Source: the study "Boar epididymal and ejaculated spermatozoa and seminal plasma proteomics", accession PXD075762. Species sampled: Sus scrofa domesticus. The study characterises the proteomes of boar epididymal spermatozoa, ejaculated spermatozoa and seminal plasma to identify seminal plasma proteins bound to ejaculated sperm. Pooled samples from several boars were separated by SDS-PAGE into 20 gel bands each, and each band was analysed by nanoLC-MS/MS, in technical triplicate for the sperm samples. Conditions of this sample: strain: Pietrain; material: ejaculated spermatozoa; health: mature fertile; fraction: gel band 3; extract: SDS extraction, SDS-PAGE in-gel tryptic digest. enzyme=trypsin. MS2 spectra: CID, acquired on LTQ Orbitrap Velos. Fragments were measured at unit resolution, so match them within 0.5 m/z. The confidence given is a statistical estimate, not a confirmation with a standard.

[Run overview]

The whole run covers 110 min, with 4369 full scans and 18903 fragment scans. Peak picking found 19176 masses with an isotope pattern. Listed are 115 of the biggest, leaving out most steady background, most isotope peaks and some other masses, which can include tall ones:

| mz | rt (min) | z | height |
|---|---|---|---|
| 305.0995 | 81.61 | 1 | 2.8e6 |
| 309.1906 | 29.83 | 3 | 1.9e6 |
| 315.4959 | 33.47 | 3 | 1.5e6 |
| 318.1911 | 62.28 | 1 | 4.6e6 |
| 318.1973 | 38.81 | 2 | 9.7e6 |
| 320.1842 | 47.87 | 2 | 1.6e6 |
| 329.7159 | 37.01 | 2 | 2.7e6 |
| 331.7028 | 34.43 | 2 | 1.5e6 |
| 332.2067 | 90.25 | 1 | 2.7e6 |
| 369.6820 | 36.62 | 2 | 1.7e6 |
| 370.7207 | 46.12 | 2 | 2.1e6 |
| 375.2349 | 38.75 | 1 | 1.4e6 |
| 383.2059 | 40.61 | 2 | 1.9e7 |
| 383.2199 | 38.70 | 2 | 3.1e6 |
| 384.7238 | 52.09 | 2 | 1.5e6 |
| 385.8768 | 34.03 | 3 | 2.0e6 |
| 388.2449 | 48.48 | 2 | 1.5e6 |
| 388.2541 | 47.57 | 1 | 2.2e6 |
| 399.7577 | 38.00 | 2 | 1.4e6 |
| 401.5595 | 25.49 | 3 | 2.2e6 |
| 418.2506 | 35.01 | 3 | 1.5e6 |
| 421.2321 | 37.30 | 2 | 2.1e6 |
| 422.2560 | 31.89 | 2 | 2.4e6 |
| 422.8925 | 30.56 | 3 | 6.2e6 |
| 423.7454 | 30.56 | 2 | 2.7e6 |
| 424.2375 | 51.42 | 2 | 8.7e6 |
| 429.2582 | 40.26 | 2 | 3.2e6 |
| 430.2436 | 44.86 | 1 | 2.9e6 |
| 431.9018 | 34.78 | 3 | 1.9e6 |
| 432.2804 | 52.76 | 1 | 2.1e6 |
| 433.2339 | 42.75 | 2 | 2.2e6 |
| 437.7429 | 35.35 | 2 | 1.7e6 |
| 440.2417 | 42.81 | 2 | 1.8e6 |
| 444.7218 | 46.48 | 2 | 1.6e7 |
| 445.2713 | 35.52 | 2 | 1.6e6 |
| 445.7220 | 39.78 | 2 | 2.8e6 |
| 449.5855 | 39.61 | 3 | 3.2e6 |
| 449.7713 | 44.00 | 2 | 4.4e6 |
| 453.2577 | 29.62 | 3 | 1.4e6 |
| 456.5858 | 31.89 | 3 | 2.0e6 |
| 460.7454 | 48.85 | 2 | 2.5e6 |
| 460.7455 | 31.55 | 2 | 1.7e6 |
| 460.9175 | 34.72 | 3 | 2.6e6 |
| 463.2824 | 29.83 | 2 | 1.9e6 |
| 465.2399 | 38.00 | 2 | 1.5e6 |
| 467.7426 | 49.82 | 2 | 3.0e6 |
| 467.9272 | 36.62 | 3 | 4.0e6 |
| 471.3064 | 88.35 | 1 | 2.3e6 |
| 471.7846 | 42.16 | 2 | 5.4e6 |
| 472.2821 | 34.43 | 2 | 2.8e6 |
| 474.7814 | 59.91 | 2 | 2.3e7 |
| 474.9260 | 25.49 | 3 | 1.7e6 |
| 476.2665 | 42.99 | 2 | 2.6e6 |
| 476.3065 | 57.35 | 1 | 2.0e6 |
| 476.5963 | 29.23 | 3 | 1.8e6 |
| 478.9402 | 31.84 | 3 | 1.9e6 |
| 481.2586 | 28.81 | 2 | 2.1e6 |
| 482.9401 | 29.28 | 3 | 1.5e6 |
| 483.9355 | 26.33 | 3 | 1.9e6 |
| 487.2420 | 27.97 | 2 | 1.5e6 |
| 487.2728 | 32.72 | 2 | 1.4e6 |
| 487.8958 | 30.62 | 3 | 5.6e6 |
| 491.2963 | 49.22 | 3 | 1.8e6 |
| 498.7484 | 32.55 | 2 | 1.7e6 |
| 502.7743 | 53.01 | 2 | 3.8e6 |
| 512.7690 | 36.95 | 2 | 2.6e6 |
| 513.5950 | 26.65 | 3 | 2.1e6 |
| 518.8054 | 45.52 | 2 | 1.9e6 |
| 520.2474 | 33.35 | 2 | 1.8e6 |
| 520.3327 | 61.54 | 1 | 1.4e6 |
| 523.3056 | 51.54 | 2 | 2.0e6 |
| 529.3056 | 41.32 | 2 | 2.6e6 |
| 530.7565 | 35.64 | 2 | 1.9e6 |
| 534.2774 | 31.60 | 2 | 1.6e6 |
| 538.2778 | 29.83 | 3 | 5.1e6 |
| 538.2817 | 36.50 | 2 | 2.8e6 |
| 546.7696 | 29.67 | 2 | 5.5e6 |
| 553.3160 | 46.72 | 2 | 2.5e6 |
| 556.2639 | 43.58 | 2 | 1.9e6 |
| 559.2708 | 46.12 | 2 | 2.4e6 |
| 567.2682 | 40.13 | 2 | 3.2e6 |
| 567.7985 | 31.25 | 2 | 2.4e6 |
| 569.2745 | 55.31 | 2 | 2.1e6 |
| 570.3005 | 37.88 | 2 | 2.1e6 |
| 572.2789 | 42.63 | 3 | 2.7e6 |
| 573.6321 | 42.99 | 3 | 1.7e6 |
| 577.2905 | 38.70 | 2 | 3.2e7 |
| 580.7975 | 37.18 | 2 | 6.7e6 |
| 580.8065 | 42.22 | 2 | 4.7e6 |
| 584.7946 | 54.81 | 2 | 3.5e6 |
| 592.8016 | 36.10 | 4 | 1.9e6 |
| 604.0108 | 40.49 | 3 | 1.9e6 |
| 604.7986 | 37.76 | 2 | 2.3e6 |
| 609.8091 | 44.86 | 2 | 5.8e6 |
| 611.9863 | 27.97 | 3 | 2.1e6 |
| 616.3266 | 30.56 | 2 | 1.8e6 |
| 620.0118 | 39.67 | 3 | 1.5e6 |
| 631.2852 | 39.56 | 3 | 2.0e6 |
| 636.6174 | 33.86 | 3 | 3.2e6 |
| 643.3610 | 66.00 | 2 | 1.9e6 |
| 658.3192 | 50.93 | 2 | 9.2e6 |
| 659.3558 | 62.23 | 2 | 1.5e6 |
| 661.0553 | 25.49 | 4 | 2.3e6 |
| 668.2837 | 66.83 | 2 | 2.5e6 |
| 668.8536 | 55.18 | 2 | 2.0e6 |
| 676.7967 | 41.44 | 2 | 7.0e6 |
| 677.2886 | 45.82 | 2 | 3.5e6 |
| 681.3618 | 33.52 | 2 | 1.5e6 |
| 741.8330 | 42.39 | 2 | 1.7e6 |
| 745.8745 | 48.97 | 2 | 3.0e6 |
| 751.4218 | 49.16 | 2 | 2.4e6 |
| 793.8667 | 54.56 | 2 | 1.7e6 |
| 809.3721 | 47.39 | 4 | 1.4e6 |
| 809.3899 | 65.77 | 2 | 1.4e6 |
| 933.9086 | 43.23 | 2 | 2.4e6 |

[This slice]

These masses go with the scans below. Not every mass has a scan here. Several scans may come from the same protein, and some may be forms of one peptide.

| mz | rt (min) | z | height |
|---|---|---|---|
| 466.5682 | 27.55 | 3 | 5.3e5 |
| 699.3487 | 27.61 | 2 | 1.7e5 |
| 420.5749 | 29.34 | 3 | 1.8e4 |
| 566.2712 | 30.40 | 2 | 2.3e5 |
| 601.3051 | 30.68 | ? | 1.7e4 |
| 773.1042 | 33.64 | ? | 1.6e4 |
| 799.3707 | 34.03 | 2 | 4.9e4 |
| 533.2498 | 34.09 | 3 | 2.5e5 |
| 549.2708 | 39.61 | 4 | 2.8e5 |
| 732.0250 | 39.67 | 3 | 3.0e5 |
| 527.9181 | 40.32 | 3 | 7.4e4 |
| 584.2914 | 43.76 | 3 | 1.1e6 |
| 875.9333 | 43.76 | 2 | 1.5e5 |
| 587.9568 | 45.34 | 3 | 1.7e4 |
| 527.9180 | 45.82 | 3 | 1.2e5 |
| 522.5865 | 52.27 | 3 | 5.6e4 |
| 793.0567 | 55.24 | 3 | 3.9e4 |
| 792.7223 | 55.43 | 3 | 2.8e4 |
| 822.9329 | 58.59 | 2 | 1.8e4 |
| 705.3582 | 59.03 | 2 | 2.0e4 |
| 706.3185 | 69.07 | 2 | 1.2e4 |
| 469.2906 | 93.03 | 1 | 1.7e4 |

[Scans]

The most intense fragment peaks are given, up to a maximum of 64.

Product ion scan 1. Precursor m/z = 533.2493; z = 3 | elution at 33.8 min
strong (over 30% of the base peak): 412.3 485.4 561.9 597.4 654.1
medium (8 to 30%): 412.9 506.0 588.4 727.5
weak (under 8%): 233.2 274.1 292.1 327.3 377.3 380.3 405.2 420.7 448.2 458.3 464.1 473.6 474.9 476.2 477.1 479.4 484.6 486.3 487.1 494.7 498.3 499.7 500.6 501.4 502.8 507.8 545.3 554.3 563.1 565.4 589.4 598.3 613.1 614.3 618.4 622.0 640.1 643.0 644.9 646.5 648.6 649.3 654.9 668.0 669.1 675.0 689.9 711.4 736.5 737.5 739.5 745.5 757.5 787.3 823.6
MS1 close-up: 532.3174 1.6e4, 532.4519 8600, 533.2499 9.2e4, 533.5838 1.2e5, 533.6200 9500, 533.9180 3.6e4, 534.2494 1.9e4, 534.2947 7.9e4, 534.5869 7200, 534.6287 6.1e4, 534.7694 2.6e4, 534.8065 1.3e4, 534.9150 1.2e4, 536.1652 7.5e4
Candidates:
1. GSM(+15.99)IASPDPEKM(+15.99)FR - almost certain
Protein: alpha-mannosidase (MAN2C1, A0A8D1EYP5)
Peak assignments: 274.1 = b_3-H2O, 292.1 = b_3, 405.2 = b_4, 412.3 = y_6++, 476.2 = b_5, 477.1 = b_5 13C, 485.4 = y_12+++, 561.9 = y_9++, 565.4 = b_11++, 588.4 = y_10-H2O++, 597.4 = y_4 or y_10++, 654.1 = y_11++, 727.5 = y_12++

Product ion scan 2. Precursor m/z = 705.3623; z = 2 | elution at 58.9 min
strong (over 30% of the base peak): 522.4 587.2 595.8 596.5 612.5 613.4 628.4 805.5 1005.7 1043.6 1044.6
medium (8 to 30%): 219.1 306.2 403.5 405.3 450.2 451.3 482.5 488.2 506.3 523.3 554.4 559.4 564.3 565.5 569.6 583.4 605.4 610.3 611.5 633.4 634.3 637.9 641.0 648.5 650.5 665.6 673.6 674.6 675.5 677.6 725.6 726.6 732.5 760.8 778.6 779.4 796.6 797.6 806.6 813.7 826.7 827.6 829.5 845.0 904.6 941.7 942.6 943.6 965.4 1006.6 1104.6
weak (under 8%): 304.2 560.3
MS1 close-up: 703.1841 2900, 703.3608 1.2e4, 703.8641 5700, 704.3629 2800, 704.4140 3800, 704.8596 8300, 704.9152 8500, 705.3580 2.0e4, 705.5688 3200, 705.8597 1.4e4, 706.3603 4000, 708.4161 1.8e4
Candidates:
1. SW(+31.99)VTVIQLM(+15.99)ER - highly likely
Protein: alpha-mannosidase (MAN2C1, A0A8D1EYP5)
Peak assignments: 304.2 = y_2, 306.2 = b_2, 403.5 = y_6++, 405.3 = b_3, 451.3 = y_3, 506.3 = b_4, 564.3 = y_4, 565.5 = y_4 13C, 605.4 = b_5, 805.5 = y_6, 806.6 = y_6 13C, 829.5 = b_7-NH3, 904.6 = y_7, 942.6 = b_8-NH3, 1005.7 = y_8, 1006.6 = y_8 13C, 1104.6 = y_9

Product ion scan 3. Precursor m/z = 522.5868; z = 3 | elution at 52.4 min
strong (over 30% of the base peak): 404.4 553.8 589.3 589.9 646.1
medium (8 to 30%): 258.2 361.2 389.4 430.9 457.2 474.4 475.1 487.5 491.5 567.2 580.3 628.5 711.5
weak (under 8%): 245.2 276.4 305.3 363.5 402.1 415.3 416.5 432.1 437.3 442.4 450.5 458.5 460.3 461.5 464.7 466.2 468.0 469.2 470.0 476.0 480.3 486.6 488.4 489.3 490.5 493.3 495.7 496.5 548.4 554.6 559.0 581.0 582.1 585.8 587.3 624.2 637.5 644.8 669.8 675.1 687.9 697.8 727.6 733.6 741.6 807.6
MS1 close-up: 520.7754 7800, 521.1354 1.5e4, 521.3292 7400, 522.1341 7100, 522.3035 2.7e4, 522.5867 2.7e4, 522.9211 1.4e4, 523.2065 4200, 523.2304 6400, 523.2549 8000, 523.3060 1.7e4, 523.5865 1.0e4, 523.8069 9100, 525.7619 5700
Candidates:
1. GSMIASPDPEKMFR - almost certain
Protein: alpha-mannosidase (MAN2C1, A0A8D1EYP5)
Peak assignments: 258.2 = b_3-H2O, 361.2 = a_4, 389.4 = b_4, 404.4 = y_6++, 460.3 = b_5, 553.8 = y_9++, 580.3 = y_10-H2O++, 589.3 = y_10++, 646.1 = y_11++, 711.5 = y_12++, 807.6 = y_6

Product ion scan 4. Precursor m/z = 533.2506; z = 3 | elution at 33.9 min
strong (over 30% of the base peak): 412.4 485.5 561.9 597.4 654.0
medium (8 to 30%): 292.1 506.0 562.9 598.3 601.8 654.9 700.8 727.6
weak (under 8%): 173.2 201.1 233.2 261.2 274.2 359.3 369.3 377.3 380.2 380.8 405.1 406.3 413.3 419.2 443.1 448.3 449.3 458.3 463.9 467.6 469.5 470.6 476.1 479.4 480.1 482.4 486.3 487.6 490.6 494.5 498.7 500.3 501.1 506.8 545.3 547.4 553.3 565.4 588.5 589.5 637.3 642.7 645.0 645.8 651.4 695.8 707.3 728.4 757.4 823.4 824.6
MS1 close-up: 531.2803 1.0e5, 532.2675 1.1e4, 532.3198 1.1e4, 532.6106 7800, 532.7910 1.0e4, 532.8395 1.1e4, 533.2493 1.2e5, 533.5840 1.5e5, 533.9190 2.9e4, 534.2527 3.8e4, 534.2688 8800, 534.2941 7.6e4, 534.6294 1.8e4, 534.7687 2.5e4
Same precursor as scan 1 and at about the same time. Recurring here: that scan's b_4, b_5, b_11++, y_6++, y_9++, y_11++, y_12++ and y_12+++.
Candidates:
1. GSM(+15.99)IASPDPEKM(+15.99)FR - almost certain
Protein: alpha-mannosidase (MAN2C1, A0A8D1EYP5)
Peak assignments: 292.1 = b_3, 405.1 = b_4, 406.3 = b_4 13C, 412.4 = y_6++, 476.1 = b_5, 485.5 = y_12+++, 561.9 = y_9++, 565.4 = b_11++, 597.4 = y_10++ or y_4, 654.0 = y_11++, 727.6 = y_12++, 823.4 = y_6, 824.6 = y_6 13C

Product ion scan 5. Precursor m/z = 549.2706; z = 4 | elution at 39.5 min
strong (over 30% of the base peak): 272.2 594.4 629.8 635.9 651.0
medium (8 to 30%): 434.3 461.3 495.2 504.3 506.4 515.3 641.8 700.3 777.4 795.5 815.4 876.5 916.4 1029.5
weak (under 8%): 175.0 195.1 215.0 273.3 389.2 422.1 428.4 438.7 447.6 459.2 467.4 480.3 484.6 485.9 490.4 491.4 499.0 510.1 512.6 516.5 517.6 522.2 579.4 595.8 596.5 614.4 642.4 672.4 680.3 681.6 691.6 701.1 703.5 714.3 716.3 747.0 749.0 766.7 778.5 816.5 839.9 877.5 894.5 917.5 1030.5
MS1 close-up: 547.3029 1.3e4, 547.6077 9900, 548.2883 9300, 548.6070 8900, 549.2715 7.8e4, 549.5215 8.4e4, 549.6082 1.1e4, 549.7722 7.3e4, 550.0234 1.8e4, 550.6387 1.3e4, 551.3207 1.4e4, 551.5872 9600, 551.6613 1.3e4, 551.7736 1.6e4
Candidates:
1. EGEKTSYVLTDRLGEEDPR - almost certain
Protein: alpha-mannosidase (MAN2C1, A0A8D1EYP5)
Peak assignments: 175.0 = y_1, 272.2 = y_2, 434.3 = y_11+++, 495.2 = b_9-H2O++, 504.3 = b_9++, 594.4 = y_10++, 641.8 = b_17+++ or y_11-H2O++, 651.0 = y_11++, 700.3 = y_12++, 747.0 = b_13++, 777.4 = b_7-H2O, 778.5 = b_7-H2O 13C, 795.5 = b_7, 815.4 = y_7, 816.5 = y_7 13C, 894.5 = b_8

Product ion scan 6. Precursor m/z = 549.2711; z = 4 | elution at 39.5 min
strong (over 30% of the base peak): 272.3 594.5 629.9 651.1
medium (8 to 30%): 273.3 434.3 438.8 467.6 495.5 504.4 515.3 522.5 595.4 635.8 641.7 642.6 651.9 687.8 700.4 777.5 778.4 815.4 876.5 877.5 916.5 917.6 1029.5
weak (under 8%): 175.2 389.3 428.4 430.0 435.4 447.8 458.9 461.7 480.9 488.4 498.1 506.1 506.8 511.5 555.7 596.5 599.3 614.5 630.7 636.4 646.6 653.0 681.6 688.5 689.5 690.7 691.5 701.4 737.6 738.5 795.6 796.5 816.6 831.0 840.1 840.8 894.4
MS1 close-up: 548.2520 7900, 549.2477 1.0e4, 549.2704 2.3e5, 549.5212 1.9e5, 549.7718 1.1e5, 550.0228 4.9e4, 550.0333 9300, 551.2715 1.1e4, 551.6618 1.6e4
The same precursor as scan 5 and at about the same time. Shared peaks include scan 5's b_9++, y_1, y_2, y_7, y_10++, y_11++, y_11+++ and y_12++.
Candidates:
1. EGEKTSYVLTDRLGEEDPR - almost certain
Protein: alpha-mannosidase (MAN2C1, A0A8D1EYP5)
Peak assignments: 175.2 = y_1, 272.3 = y_2, 434.3 = y_11+++, 447.8 = b_8++, 495.5 = b_9-H2O++, 504.4 = b_9++, 594.5 = y_10++, 641.7 = b_17+++ or y_11-H2O++, 651.1 = y_11++, 700.4 = y_12++, 777.5 = b_7-H2O, 778.4 = b_7-H2O 13C, 815.4 = y_7, 816.6 = y_7 13C, 840.1 = b_15++, 894.4 = b_8

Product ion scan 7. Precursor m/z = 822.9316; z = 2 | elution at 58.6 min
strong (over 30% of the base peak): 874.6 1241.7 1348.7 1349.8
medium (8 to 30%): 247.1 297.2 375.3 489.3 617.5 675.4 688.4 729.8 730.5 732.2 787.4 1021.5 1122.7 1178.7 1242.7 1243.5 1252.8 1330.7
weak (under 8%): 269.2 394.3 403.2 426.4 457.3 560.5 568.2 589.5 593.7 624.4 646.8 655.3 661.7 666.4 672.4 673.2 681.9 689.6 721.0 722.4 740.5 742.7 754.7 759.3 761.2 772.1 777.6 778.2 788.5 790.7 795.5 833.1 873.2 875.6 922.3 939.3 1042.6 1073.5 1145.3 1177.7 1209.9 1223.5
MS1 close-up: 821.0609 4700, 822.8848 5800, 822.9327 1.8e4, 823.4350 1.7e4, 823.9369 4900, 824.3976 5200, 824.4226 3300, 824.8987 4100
Candidates:
1. PAQPETFSVAQALASK - almost certain
Protein: alpha-mannosidase (MAN2C1, A0A8D1EYP5)
Peak assignments: 269.2 = a_3, 297.2 = b_3, 489.3 = y_5, 617.5 = y_6, 624.4 = b_6, 675.4 = y_13++, 688.4 = y_7, 729.8 = y_14-H2O++, 787.4 = y_8, 788.5 = y_8 13C, 874.6 = y_9, 875.6 = y_9 13C, 939.3 = b_9-H2O, 1021.5 = y_10, 1122.7 = y_11, 1330.7 = y_13-H2O, 1348.7 = y_13, 1349.8 = y_13 13C

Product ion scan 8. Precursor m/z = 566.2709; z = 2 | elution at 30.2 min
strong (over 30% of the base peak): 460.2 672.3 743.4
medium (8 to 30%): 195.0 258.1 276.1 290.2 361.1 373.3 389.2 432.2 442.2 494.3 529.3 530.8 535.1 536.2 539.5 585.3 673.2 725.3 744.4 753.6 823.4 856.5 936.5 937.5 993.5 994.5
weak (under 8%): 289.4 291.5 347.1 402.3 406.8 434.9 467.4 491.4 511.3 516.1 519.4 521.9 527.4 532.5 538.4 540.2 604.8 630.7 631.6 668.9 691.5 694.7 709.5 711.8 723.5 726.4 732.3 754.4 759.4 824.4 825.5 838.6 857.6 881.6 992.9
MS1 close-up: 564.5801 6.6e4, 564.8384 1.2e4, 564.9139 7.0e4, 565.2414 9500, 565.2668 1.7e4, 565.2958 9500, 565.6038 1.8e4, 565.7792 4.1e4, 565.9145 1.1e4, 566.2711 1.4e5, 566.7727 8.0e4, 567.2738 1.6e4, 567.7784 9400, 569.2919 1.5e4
Compared with scan 3, the neutral mass is about 434.21 Da lighter. Recurring here: scan 3's b_4 and b_5. Shifted by that mass, divided by the ion's charge: that scan's y_6 to 373.3 (y_3 here), y_12++ to 494.3 (y_9++ here).
Candidates:
1. GSMIASPDPEK - almost certain
Protein: alpha-mannosidase (MAN2C1, A0A8D1EYP5)
Peak assignments: 258.1 = b_3-H2O, 276.1 = b_3 or y_2, 373.3 = y_3, 389.2 = b_4, 442.2 = b_5-H2O, 460.2 = b_5, 494.3 = y_9++, 529.3 = b_6-H2O, 585.3 = y_5, 672.3 = y_6, 673.2 = y_6 13C, 725.3 = y_7-H2O, 743.4 = y_7, 744.4 = y_7 13C, 759.4 = b_8, 856.5 = y_8, 857.6 = y_8 13C

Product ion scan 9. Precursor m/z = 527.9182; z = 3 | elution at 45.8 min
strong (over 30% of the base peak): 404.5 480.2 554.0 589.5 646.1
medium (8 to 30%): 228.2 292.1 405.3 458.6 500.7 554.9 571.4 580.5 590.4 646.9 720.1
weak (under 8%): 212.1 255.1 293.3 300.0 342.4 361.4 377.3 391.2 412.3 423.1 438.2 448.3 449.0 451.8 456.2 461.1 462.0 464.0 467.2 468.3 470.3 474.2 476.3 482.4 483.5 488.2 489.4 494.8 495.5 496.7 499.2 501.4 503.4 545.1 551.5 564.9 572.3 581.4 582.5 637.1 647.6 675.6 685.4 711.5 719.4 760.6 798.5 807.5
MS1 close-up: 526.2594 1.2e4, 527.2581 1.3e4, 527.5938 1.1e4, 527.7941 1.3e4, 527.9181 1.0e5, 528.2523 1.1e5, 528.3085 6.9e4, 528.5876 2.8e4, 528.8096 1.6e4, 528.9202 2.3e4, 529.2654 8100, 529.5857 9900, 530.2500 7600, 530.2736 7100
Compared with scan 1, this peptide measures about 15.99 Da lighter. Recurring here: that scan's b_3 and b_5. Moved by the same mass, divided by the ion's charge: that scan's y_6++ to 404.5, y_9++ to 554.0, y_11++ to 646.1, y_12+++ to 480.2.
Candidates:
1. GSM(+15.99)IASPDPEKMFR - almost certain
Protein: alpha-mannosidase (MAN2C1, A0A8D1EYP5)
Peak assignments: 292.1 = b_3, 404.5 = y_6++, 476.3 = b_5, 480.2 = y_12+++, 554.0 = y_9++, 580.5 = y_10-H2O++, 589.5 = y_10++, 646.1 = y_11++, 807.5 = y_6

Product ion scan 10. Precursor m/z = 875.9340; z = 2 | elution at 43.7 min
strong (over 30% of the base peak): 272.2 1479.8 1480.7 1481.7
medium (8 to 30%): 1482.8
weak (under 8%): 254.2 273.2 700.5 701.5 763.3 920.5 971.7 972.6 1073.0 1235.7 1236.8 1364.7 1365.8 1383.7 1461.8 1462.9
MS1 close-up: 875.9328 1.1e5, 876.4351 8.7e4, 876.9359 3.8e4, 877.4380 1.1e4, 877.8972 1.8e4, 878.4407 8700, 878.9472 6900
Candidates:
1. TSYVLTDRLGEEDPR - highly likely
Protein: alpha-mannosidase (MAN2C1, A0A8D1EYP5)
Peak assignments: 254.2 = y_2-H2O, 272.2 = y_2, 700.5 = y_12++, 971.7 = y_8, 972.6 = y_8 13C, 1235.7 = b_11, 1364.7 = b_12, 1365.8 = b_12 13C, 1461.8 = b_13-H2O, 1462.9 = b_13-NH3, 1479.8 = b_13

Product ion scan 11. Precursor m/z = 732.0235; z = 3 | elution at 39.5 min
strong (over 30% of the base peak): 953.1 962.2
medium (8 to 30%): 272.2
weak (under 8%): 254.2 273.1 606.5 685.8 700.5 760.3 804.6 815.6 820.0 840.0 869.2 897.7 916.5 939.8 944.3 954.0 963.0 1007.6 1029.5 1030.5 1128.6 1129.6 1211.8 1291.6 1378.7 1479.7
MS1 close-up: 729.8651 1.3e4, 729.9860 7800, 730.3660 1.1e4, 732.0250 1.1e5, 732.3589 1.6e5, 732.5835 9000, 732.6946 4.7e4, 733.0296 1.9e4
Candidates:
1. EGEKTSYVLTDRLGEEDPR - highly likely
Protein: alpha-mannosidase (MAN2C1, A0A8D1EYP5)
Peak assignments: 272.2 = y_2, 700.5 = y_12++, 953.1 = b_17-H2O++, 962.2 = b_17++, 1007.6 = b_9

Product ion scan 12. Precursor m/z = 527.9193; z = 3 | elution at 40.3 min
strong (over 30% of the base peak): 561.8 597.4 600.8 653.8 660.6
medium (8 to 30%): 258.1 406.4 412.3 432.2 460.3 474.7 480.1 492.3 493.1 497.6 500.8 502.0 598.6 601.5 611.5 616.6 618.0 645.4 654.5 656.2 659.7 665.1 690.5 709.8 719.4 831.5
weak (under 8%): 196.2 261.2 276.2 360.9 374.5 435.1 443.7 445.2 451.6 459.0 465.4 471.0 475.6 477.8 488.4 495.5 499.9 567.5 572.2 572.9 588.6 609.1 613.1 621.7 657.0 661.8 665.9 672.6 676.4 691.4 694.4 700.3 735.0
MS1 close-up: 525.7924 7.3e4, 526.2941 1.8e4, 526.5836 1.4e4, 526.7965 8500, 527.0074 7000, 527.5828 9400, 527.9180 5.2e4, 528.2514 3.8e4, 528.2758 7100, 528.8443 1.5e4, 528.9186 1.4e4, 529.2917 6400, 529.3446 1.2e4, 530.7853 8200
Compared with scan 1, the neutral mass is about 15.99 Da lighter. Recurring here: that scan's y_6++, y_9++ and y_11++. Moved by the same mass, divided by the ion's charge: that scan's b_3 to 276.2, b_5 to 460.3, y_12++ to 719.4, y_12+++ to 480.1.
Candidates:
1. GSMIASPDPEKM(+15.99)FR - highly likely
Protein: alpha-mannosidase (MAN2C1, A0A8D1EYP5)
Peak assignments: 258.1 = b_3-H2O, 276.2 = b_3, 412.3 = y_6++, 460.3 = b_5, 480.1 = y_12+++, 493.1 = b_10++, 561.8 = y_9++, 597.4 = y_4 or y_10++, 653.8 = y_11++, 719.4 = y_12++

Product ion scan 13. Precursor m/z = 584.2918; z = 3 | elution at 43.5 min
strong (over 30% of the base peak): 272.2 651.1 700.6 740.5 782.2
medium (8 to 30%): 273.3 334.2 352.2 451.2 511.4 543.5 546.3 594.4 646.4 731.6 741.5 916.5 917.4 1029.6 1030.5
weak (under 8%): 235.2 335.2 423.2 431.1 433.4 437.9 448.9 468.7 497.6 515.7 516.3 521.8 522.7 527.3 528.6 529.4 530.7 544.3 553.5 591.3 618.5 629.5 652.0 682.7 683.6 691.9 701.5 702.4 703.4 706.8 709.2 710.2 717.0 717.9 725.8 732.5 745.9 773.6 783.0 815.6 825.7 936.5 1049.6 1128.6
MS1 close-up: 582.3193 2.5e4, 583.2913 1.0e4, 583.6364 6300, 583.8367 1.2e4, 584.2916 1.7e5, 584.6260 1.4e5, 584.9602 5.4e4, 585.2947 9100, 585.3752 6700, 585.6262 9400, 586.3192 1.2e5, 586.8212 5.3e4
Compared with scan 11, this peptide measures about 443.20 Da lighter. Recurring here: scan 11's y_2 and y_12++. Shifted by that mass, divided by the ion's charge: that scan's b_17++ to 740.5 (b_13++ here).
Candidates:
1. TSYVLTDRLGEEDPR - almost certain
Protein: alpha-mannosidase (MAN2C1, A0A8D1EYP5)
Peak assignments: 272.2 = y_2, 334.2 = b_3-H2O, 352.2 = b_3, 451.2 = b_4, 543.5 = y_9++, 546.3 = b_5-H2O, 594.4 = y_10++, 618.5 = b_11++, 651.1 = y_11++, 700.6 = y_12++, 702.4 = y_6, 731.6 = b_13-H2O++, 740.5 = b_13++, 782.2 = y_13++, 815.6 = y_7, 825.7 = y_14++, 936.5 = b_8, 1049.6 = b_9

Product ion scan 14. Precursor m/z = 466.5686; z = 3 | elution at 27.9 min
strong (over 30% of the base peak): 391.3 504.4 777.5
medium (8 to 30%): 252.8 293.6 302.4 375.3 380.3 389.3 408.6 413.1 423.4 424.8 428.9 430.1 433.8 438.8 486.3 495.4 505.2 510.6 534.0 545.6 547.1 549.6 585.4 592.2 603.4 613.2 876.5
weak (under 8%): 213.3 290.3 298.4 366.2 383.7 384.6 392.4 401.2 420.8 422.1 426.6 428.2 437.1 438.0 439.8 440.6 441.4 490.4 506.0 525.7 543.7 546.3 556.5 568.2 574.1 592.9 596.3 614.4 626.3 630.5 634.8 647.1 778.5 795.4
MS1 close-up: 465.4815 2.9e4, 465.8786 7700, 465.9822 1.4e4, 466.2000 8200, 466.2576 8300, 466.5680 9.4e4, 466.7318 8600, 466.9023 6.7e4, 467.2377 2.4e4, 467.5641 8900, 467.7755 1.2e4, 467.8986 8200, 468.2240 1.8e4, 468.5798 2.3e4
Relative to scan 5, the neutral mass is about 796.37 Da lighter. Shared peaks include that scan's b_7. Shifted by that mass, divided by the ion's charge: that scan's y_11++ to 252.8 (y_4++ here), y_12++ to 302.4 (y_5++ here).
Candidates:
1. EGEKTSYVLTDR - almost certain
Protein: alpha-mannosidase (MAN2C1, A0A8D1EYP5)
Peak assignments: 252.8 = y_4++, 290.3 = y_2, 302.4 = y_5++, 389.3 = b_7-H2O++, 391.3 = y_3, 392.4 = y_3 13C, 438.8 = b_8-H2O++, 495.4 = b_9-H2O++, 504.4 = y_4, 505.2 = y_4 13C, 585.4 = y_5-H2O, 603.4 = y_5, 777.5 = b_7-H2O, 778.5 = b_7-H2O 13C, 795.4 = b_7, 876.5 = b_8-H2O

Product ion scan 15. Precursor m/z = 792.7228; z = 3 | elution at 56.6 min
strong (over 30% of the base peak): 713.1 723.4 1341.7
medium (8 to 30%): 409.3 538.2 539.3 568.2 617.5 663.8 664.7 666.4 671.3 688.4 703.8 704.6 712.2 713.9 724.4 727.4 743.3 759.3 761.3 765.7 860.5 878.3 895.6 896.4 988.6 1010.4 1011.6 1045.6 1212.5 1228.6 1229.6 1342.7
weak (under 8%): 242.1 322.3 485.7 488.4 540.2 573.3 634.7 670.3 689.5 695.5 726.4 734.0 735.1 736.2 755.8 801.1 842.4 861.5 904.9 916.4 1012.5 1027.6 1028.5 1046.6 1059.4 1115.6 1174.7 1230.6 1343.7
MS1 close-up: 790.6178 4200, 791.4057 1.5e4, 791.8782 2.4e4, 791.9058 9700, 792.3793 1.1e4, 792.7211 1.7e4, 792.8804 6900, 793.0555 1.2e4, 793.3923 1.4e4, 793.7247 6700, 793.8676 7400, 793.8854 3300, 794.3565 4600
Candidates:
1. VLAHFPP(+15.99)GDSYGMQGSVEEVLK - less likely
2. VLAHFPPGDSYGM(+15.99)QGSVEEVLK - less likely
The doubt is over which residue is modified.
Protein: alpha-mannosidase (MAN2C1, A0A8D1EYP5), if the peptide is right
Peak assignments, taking the likeliest candidate: 242.1 = y_2-H2O, 488.4 = y_4, 568.2 = b_5, 617.5 = y_5, 670.3 = y_12++, 759.3 = b_14++, 842.4 = y_8-H2O, 860.5 = y_8, 861.5 = y_8 13C, 904.9 = y_17++, 988.6 = y_9, 1115.6 = b_21++

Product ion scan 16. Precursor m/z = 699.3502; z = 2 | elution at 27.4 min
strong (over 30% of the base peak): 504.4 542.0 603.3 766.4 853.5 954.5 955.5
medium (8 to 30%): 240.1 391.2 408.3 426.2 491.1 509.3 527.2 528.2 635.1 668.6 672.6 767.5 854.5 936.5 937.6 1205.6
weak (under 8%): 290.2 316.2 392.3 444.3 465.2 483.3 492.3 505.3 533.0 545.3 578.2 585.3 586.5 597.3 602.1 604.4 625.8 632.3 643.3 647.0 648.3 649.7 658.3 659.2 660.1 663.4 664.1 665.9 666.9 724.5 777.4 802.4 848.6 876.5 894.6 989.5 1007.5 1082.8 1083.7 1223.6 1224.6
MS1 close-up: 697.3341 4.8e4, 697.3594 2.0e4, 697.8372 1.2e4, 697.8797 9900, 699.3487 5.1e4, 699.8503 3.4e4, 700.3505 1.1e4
The same neutral mass as scan 14, at another charge and at about the same time. Recurring here: that scan's y_2, y_3, y_4 and y_5.
Candidates:
1. EGEKTSYVLTDR - almost certain
Protein: alpha-mannosidase (MAN2C1, A0A8D1EYP5)
Peak assignments: 290.2 = y_2, 316.2 = b_3, 391.2 = y_3, 392.3 = y_3 13C, 426.2 = b_4-H2O, 444.3 = b_4, 504.4 = y_4, 505.3 = y_4 13C, 527.2 = b_5-H2O, 542.0 = y_9++, 545.3 = b_5, 585.3 = y_5-H2O, 603.3 = y_5, 632.3 = b_6, 635.1 = y_11++, 766.4 = y_6, 767.5 = y_6 13C, 777.4 = b_7-H2O, 853.5 = y_7, 854.5 = y_7 13C, 876.5 = b_8-H2O, 936.5 = y_8-H2O, 954.5 = y_8, 955.5 = y_8 13C, 989.5 = b_9-H2O, 1007.5 = b_9, 1205.6 = b_11-H2O, 1223.6 = b_11

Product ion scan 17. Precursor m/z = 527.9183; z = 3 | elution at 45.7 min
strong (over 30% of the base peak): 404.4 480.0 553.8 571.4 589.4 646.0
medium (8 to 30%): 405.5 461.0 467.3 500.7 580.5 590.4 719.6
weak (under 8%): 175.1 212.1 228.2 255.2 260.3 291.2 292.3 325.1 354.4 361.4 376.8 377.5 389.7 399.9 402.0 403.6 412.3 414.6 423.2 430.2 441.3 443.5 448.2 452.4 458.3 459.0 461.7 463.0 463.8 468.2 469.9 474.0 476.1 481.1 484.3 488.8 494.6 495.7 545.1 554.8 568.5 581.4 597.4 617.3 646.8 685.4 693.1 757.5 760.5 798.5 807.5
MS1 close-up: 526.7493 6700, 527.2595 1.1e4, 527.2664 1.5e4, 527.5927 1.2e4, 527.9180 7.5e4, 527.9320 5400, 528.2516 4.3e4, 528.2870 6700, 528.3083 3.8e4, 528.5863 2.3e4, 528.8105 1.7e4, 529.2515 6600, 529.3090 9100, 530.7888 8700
Same precursor as scan 9 and at about the same time. The peaks in common include that scan's b_3, y_6, y_6++, y_9++, y_10++, y_11++ and y_12+++.
Candidates:
1. GSM(+15.99)IASPDPEKMFR - almost certain
Protein: alpha-mannosidase (MAN2C1, A0A8D1EYP5)
Peak assignments: 175.1 = y_1, 292.3 = b_3, 404.4 = y_6++, 480.0 = y_12+++, 553.8 = y_9++, 580.5 = y_10-H2O++, 589.4 = y_10++, 646.0 = y_11++, 719.6 = y_12++, 807.5 = y_6

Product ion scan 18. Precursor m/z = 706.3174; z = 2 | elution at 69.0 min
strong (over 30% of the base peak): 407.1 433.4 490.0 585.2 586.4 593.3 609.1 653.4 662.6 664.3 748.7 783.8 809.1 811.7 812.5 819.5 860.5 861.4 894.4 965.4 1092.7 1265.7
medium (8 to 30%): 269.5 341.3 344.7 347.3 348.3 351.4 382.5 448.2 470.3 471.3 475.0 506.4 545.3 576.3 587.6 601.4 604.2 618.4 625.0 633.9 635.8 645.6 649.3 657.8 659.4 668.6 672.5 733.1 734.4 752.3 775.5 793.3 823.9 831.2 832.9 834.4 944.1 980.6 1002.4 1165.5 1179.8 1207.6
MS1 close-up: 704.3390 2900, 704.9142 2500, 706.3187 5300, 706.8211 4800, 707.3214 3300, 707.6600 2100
Candidates:
1. NPEFIFAC(+57.02)SQAQ - almost certain
Protein: alpha-mannosidase (MAN2C1, A0A8D1EYP5)
Peak assignments: 341.3 = b_3, 433.4 = y_4, 470.3 = b_4-H2O, 471.3 = b_4-NH3, 576.3 = y_5-NH3, 593.3 = y_5, 601.4 = b_5, 664.3 = y_6, 748.7 = b_6, 811.7 = y_7, 812.5 = y_7 13C, 819.5 = b_7, 1265.7 = b_11

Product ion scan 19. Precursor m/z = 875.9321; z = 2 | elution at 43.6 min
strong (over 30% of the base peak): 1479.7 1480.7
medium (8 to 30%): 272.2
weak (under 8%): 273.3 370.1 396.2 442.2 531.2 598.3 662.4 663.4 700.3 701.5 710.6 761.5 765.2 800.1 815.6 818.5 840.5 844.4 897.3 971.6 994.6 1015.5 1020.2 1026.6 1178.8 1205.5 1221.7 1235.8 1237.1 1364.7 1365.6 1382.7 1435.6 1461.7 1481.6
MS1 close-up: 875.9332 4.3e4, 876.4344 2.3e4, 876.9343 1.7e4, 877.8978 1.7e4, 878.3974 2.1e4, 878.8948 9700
Same precursor as scan 10 and at about the same time. Recurring here: scan 10's b_11, b_12, b_13, y_2 and y_12++.
Candidates:
1. TSYVLTDRLGEEDPR - highly likely
Protein: alpha-mannosidase (MAN2C1, A0A8D1EYP5)
Peak assignments: 272.2 = y_2, 700.3 = y_12++, 1235.8 = b_11, 1364.7 = b_12, 1365.6 = b_12 13C, 1479.7 = b_13, 1480.7 = b_13 13C

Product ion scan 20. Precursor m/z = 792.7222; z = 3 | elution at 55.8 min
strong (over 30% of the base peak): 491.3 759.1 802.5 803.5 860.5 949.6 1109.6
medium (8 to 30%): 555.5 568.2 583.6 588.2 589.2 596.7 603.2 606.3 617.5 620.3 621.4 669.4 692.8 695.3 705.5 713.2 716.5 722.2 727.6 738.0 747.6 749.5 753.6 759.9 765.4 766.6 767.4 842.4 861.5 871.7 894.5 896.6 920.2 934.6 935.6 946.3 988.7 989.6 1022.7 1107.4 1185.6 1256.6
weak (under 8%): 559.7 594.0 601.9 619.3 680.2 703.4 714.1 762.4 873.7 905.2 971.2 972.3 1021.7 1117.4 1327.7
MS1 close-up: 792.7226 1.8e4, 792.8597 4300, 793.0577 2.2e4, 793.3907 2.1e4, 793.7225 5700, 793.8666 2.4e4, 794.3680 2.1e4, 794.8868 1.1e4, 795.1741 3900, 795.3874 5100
Candidates:
1. VLAHFPPGDSYGM(+15.99)QGSVEEVLK - almost certain
Protein: alpha-mannosidase (MAN2C1, A0A8D1EYP5)
Peak assignments: 568.2 = b_5 or y_10++, 596.7 = y_11++, 617.5 = y_5, 621.4 = b_12++, 695.3 = b_13++, 716.5 = y_6, 722.2 = y_13++ or y_20+++, 759.1 = b_14++, 762.4 = b_7, 860.5 = y_8, 861.5 = y_8 13C, 871.7 = b_17-H2O++, 905.2 = y_17++, 934.6 = b_9, 988.7 = y_9, 1021.7 = b_10

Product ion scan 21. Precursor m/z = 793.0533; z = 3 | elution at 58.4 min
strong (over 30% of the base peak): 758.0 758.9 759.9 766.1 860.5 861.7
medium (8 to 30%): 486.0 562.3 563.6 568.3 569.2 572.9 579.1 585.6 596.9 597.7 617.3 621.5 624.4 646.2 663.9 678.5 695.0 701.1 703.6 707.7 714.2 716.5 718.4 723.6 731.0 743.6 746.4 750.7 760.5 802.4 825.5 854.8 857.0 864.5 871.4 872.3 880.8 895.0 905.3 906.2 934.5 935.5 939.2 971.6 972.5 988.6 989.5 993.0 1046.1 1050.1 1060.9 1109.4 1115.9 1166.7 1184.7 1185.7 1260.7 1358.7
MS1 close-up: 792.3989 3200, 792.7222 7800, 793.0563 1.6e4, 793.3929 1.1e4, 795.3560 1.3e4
Compared with scan 20, the neutral mass is about 0.99 Da heavier. The peaks in common include that scan's b_9, b_12++, b_13++, y_5, y_8 and y_17++.
Candidates:
1. VLAHFPPGDSYGM(+15.99)Q(+0.98)GSVEEVLK - about even
2. VLAHFPPGDSYGM(+15.99)QGSVEEVLK at M+1 - less likely
Deamidation and a 13C precursor both add about 1 Da.
Protein: alpha-mannosidase (MAN2C1, A0A8D1EYP5)
Peak assignments, taking the likeliest candidate: 568.3 = b_5, 569.2 = b_5 13C, 617.3 = y_5, 621.5 = b_12++, 695.0 = b_13++, 857.0 = y_16++, 860.5 = y_8, 905.3 = y_17++, 934.5 = b_9, 972.5 = y_9-NH3, 989.5 = y_9, 1184.7 = b_11

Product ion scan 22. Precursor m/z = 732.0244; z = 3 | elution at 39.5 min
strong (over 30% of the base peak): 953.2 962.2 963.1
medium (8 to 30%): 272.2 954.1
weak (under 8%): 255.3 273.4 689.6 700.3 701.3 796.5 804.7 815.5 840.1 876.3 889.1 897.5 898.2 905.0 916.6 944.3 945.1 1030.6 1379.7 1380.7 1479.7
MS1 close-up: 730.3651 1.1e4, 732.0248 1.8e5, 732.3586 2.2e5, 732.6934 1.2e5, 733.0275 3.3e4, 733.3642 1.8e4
Same precursor as scan 11 and at about the same time. Shared peaks include that scan's b_17++, y_2 and y_12++.
Candidates:
1. EGEKTSYVLTDRLGEEDPR - highly likely
Protein: alpha-mannosidase (MAN2C1, A0A8D1EYP5)
Peak assignments: 272.2 = y_2, 700.3 = y_12++, 953.2 = b_17-H2O++, 962.2 = b_17++, 1379.7 = b_12, 1380.7 = b_12 13C

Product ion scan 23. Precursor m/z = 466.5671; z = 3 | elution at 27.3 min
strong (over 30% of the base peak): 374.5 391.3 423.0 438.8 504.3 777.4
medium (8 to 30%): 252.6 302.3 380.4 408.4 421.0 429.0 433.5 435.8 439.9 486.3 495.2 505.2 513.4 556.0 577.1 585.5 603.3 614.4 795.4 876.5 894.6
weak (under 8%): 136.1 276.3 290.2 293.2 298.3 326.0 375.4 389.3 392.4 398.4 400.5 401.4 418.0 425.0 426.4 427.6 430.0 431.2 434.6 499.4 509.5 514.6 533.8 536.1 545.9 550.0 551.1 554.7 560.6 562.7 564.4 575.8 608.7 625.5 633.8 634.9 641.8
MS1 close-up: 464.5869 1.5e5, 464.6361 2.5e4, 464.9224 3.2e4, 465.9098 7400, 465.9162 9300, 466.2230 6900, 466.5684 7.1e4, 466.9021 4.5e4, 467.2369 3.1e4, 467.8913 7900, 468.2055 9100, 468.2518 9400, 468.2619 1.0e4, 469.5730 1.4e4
Same precursor as scan 14. Shared peaks include that scan's b_7, y_2, y_3, y_4, y_4++ and y_5++.
Candidates:
1. EGEKTSYVLTDR - almost certain
Protein: alpha-mannosidase (MAN2C1, A0A8D1EYP5)
Peak assignments: 136.1 = immonium Y, 252.6 = y_4++, 290.2 = y_2, 298.3 = b_3-H2O, 302.3 = y_5++, 391.3 = y_3, 392.4 = y_3 13C, 438.8 = b_8-H2O++, 486.3 = y_4-H2O, 504.3 = y_4, 505.2 = y_4 13C, 603.3 = y_5 or b_11-H2O++, 614.4 = b_6-H2O, 777.4 = b_7-H2O, 795.4 = b_7, 876.5 = b_8-H2O, 894.6 = b_8

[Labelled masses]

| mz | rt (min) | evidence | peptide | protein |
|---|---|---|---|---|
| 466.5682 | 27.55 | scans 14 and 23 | EGEKTSYVLTDR | MAN2C1 |
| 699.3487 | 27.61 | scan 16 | EGEKTSYVLTDR | MAN2C1 |
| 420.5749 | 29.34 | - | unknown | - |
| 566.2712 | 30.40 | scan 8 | GSMIASPDPEK | MAN2C1 |
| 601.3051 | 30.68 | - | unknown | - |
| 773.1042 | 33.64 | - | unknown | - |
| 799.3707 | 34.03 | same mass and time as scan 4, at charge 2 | GSM(+15.99)IASPDPEKM(+15.99)FR | MAN2C1 |
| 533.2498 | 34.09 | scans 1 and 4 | GSM(+15.99)IASPDPEKM(+15.99)FR | MAN2C1 |
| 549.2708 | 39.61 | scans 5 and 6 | EGEKTSYVLTDRLGEEDPR | MAN2C1 |
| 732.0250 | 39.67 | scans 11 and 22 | EGEKTSYVLTDRLGEEDPR | MAN2C1 |
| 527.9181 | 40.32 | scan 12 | GSMIASPDPEKM(+15.99)FR | MAN2C1 |
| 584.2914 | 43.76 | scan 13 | TSYVLTDRLGEEDPR | MAN2C1 |
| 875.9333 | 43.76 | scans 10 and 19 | TSYVLTDRLGEEDPR | MAN2C1 |
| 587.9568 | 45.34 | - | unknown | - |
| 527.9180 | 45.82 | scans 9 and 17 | GSM(+15.99)IASPDPEKMFR | MAN2C1 |
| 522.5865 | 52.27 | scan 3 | GSMIASPDPEKMFR | MAN2C1 |
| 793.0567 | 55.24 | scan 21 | VLAHFPPGDSYGM(+15.99)Q(+0.98)GSVEEVLK (uncertain) | MAN2C1 |
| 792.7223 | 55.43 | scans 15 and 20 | VLAHFPPGDSYGM(+15.99)QGSVEEVLK | MAN2C1 |
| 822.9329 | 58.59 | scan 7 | PAQPETFSVAQALASK | MAN2C1 |
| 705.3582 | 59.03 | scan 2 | SW(+31.99)VTVIQLM(+15.99)ER | MAN2C1 |
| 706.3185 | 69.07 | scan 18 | NPEFIFAC(+57.02)SQAQ | MAN2C1 |
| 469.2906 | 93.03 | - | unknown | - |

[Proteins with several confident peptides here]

- Scans 1, 2, 3, 4, 5, 6, 7, 8, 9, 10, 11, 12, 13, 14, 16, 17, 18, 19, 20, 21, 22 and 23: 9 peptides of alpha-mannosidase (MAN2C1, A0A8D1EYP5). These scans cover residues 122-140, 159-172, 225-240, 279-301 and 420-441 of its 1069 residues. Scan 15 may belong here too.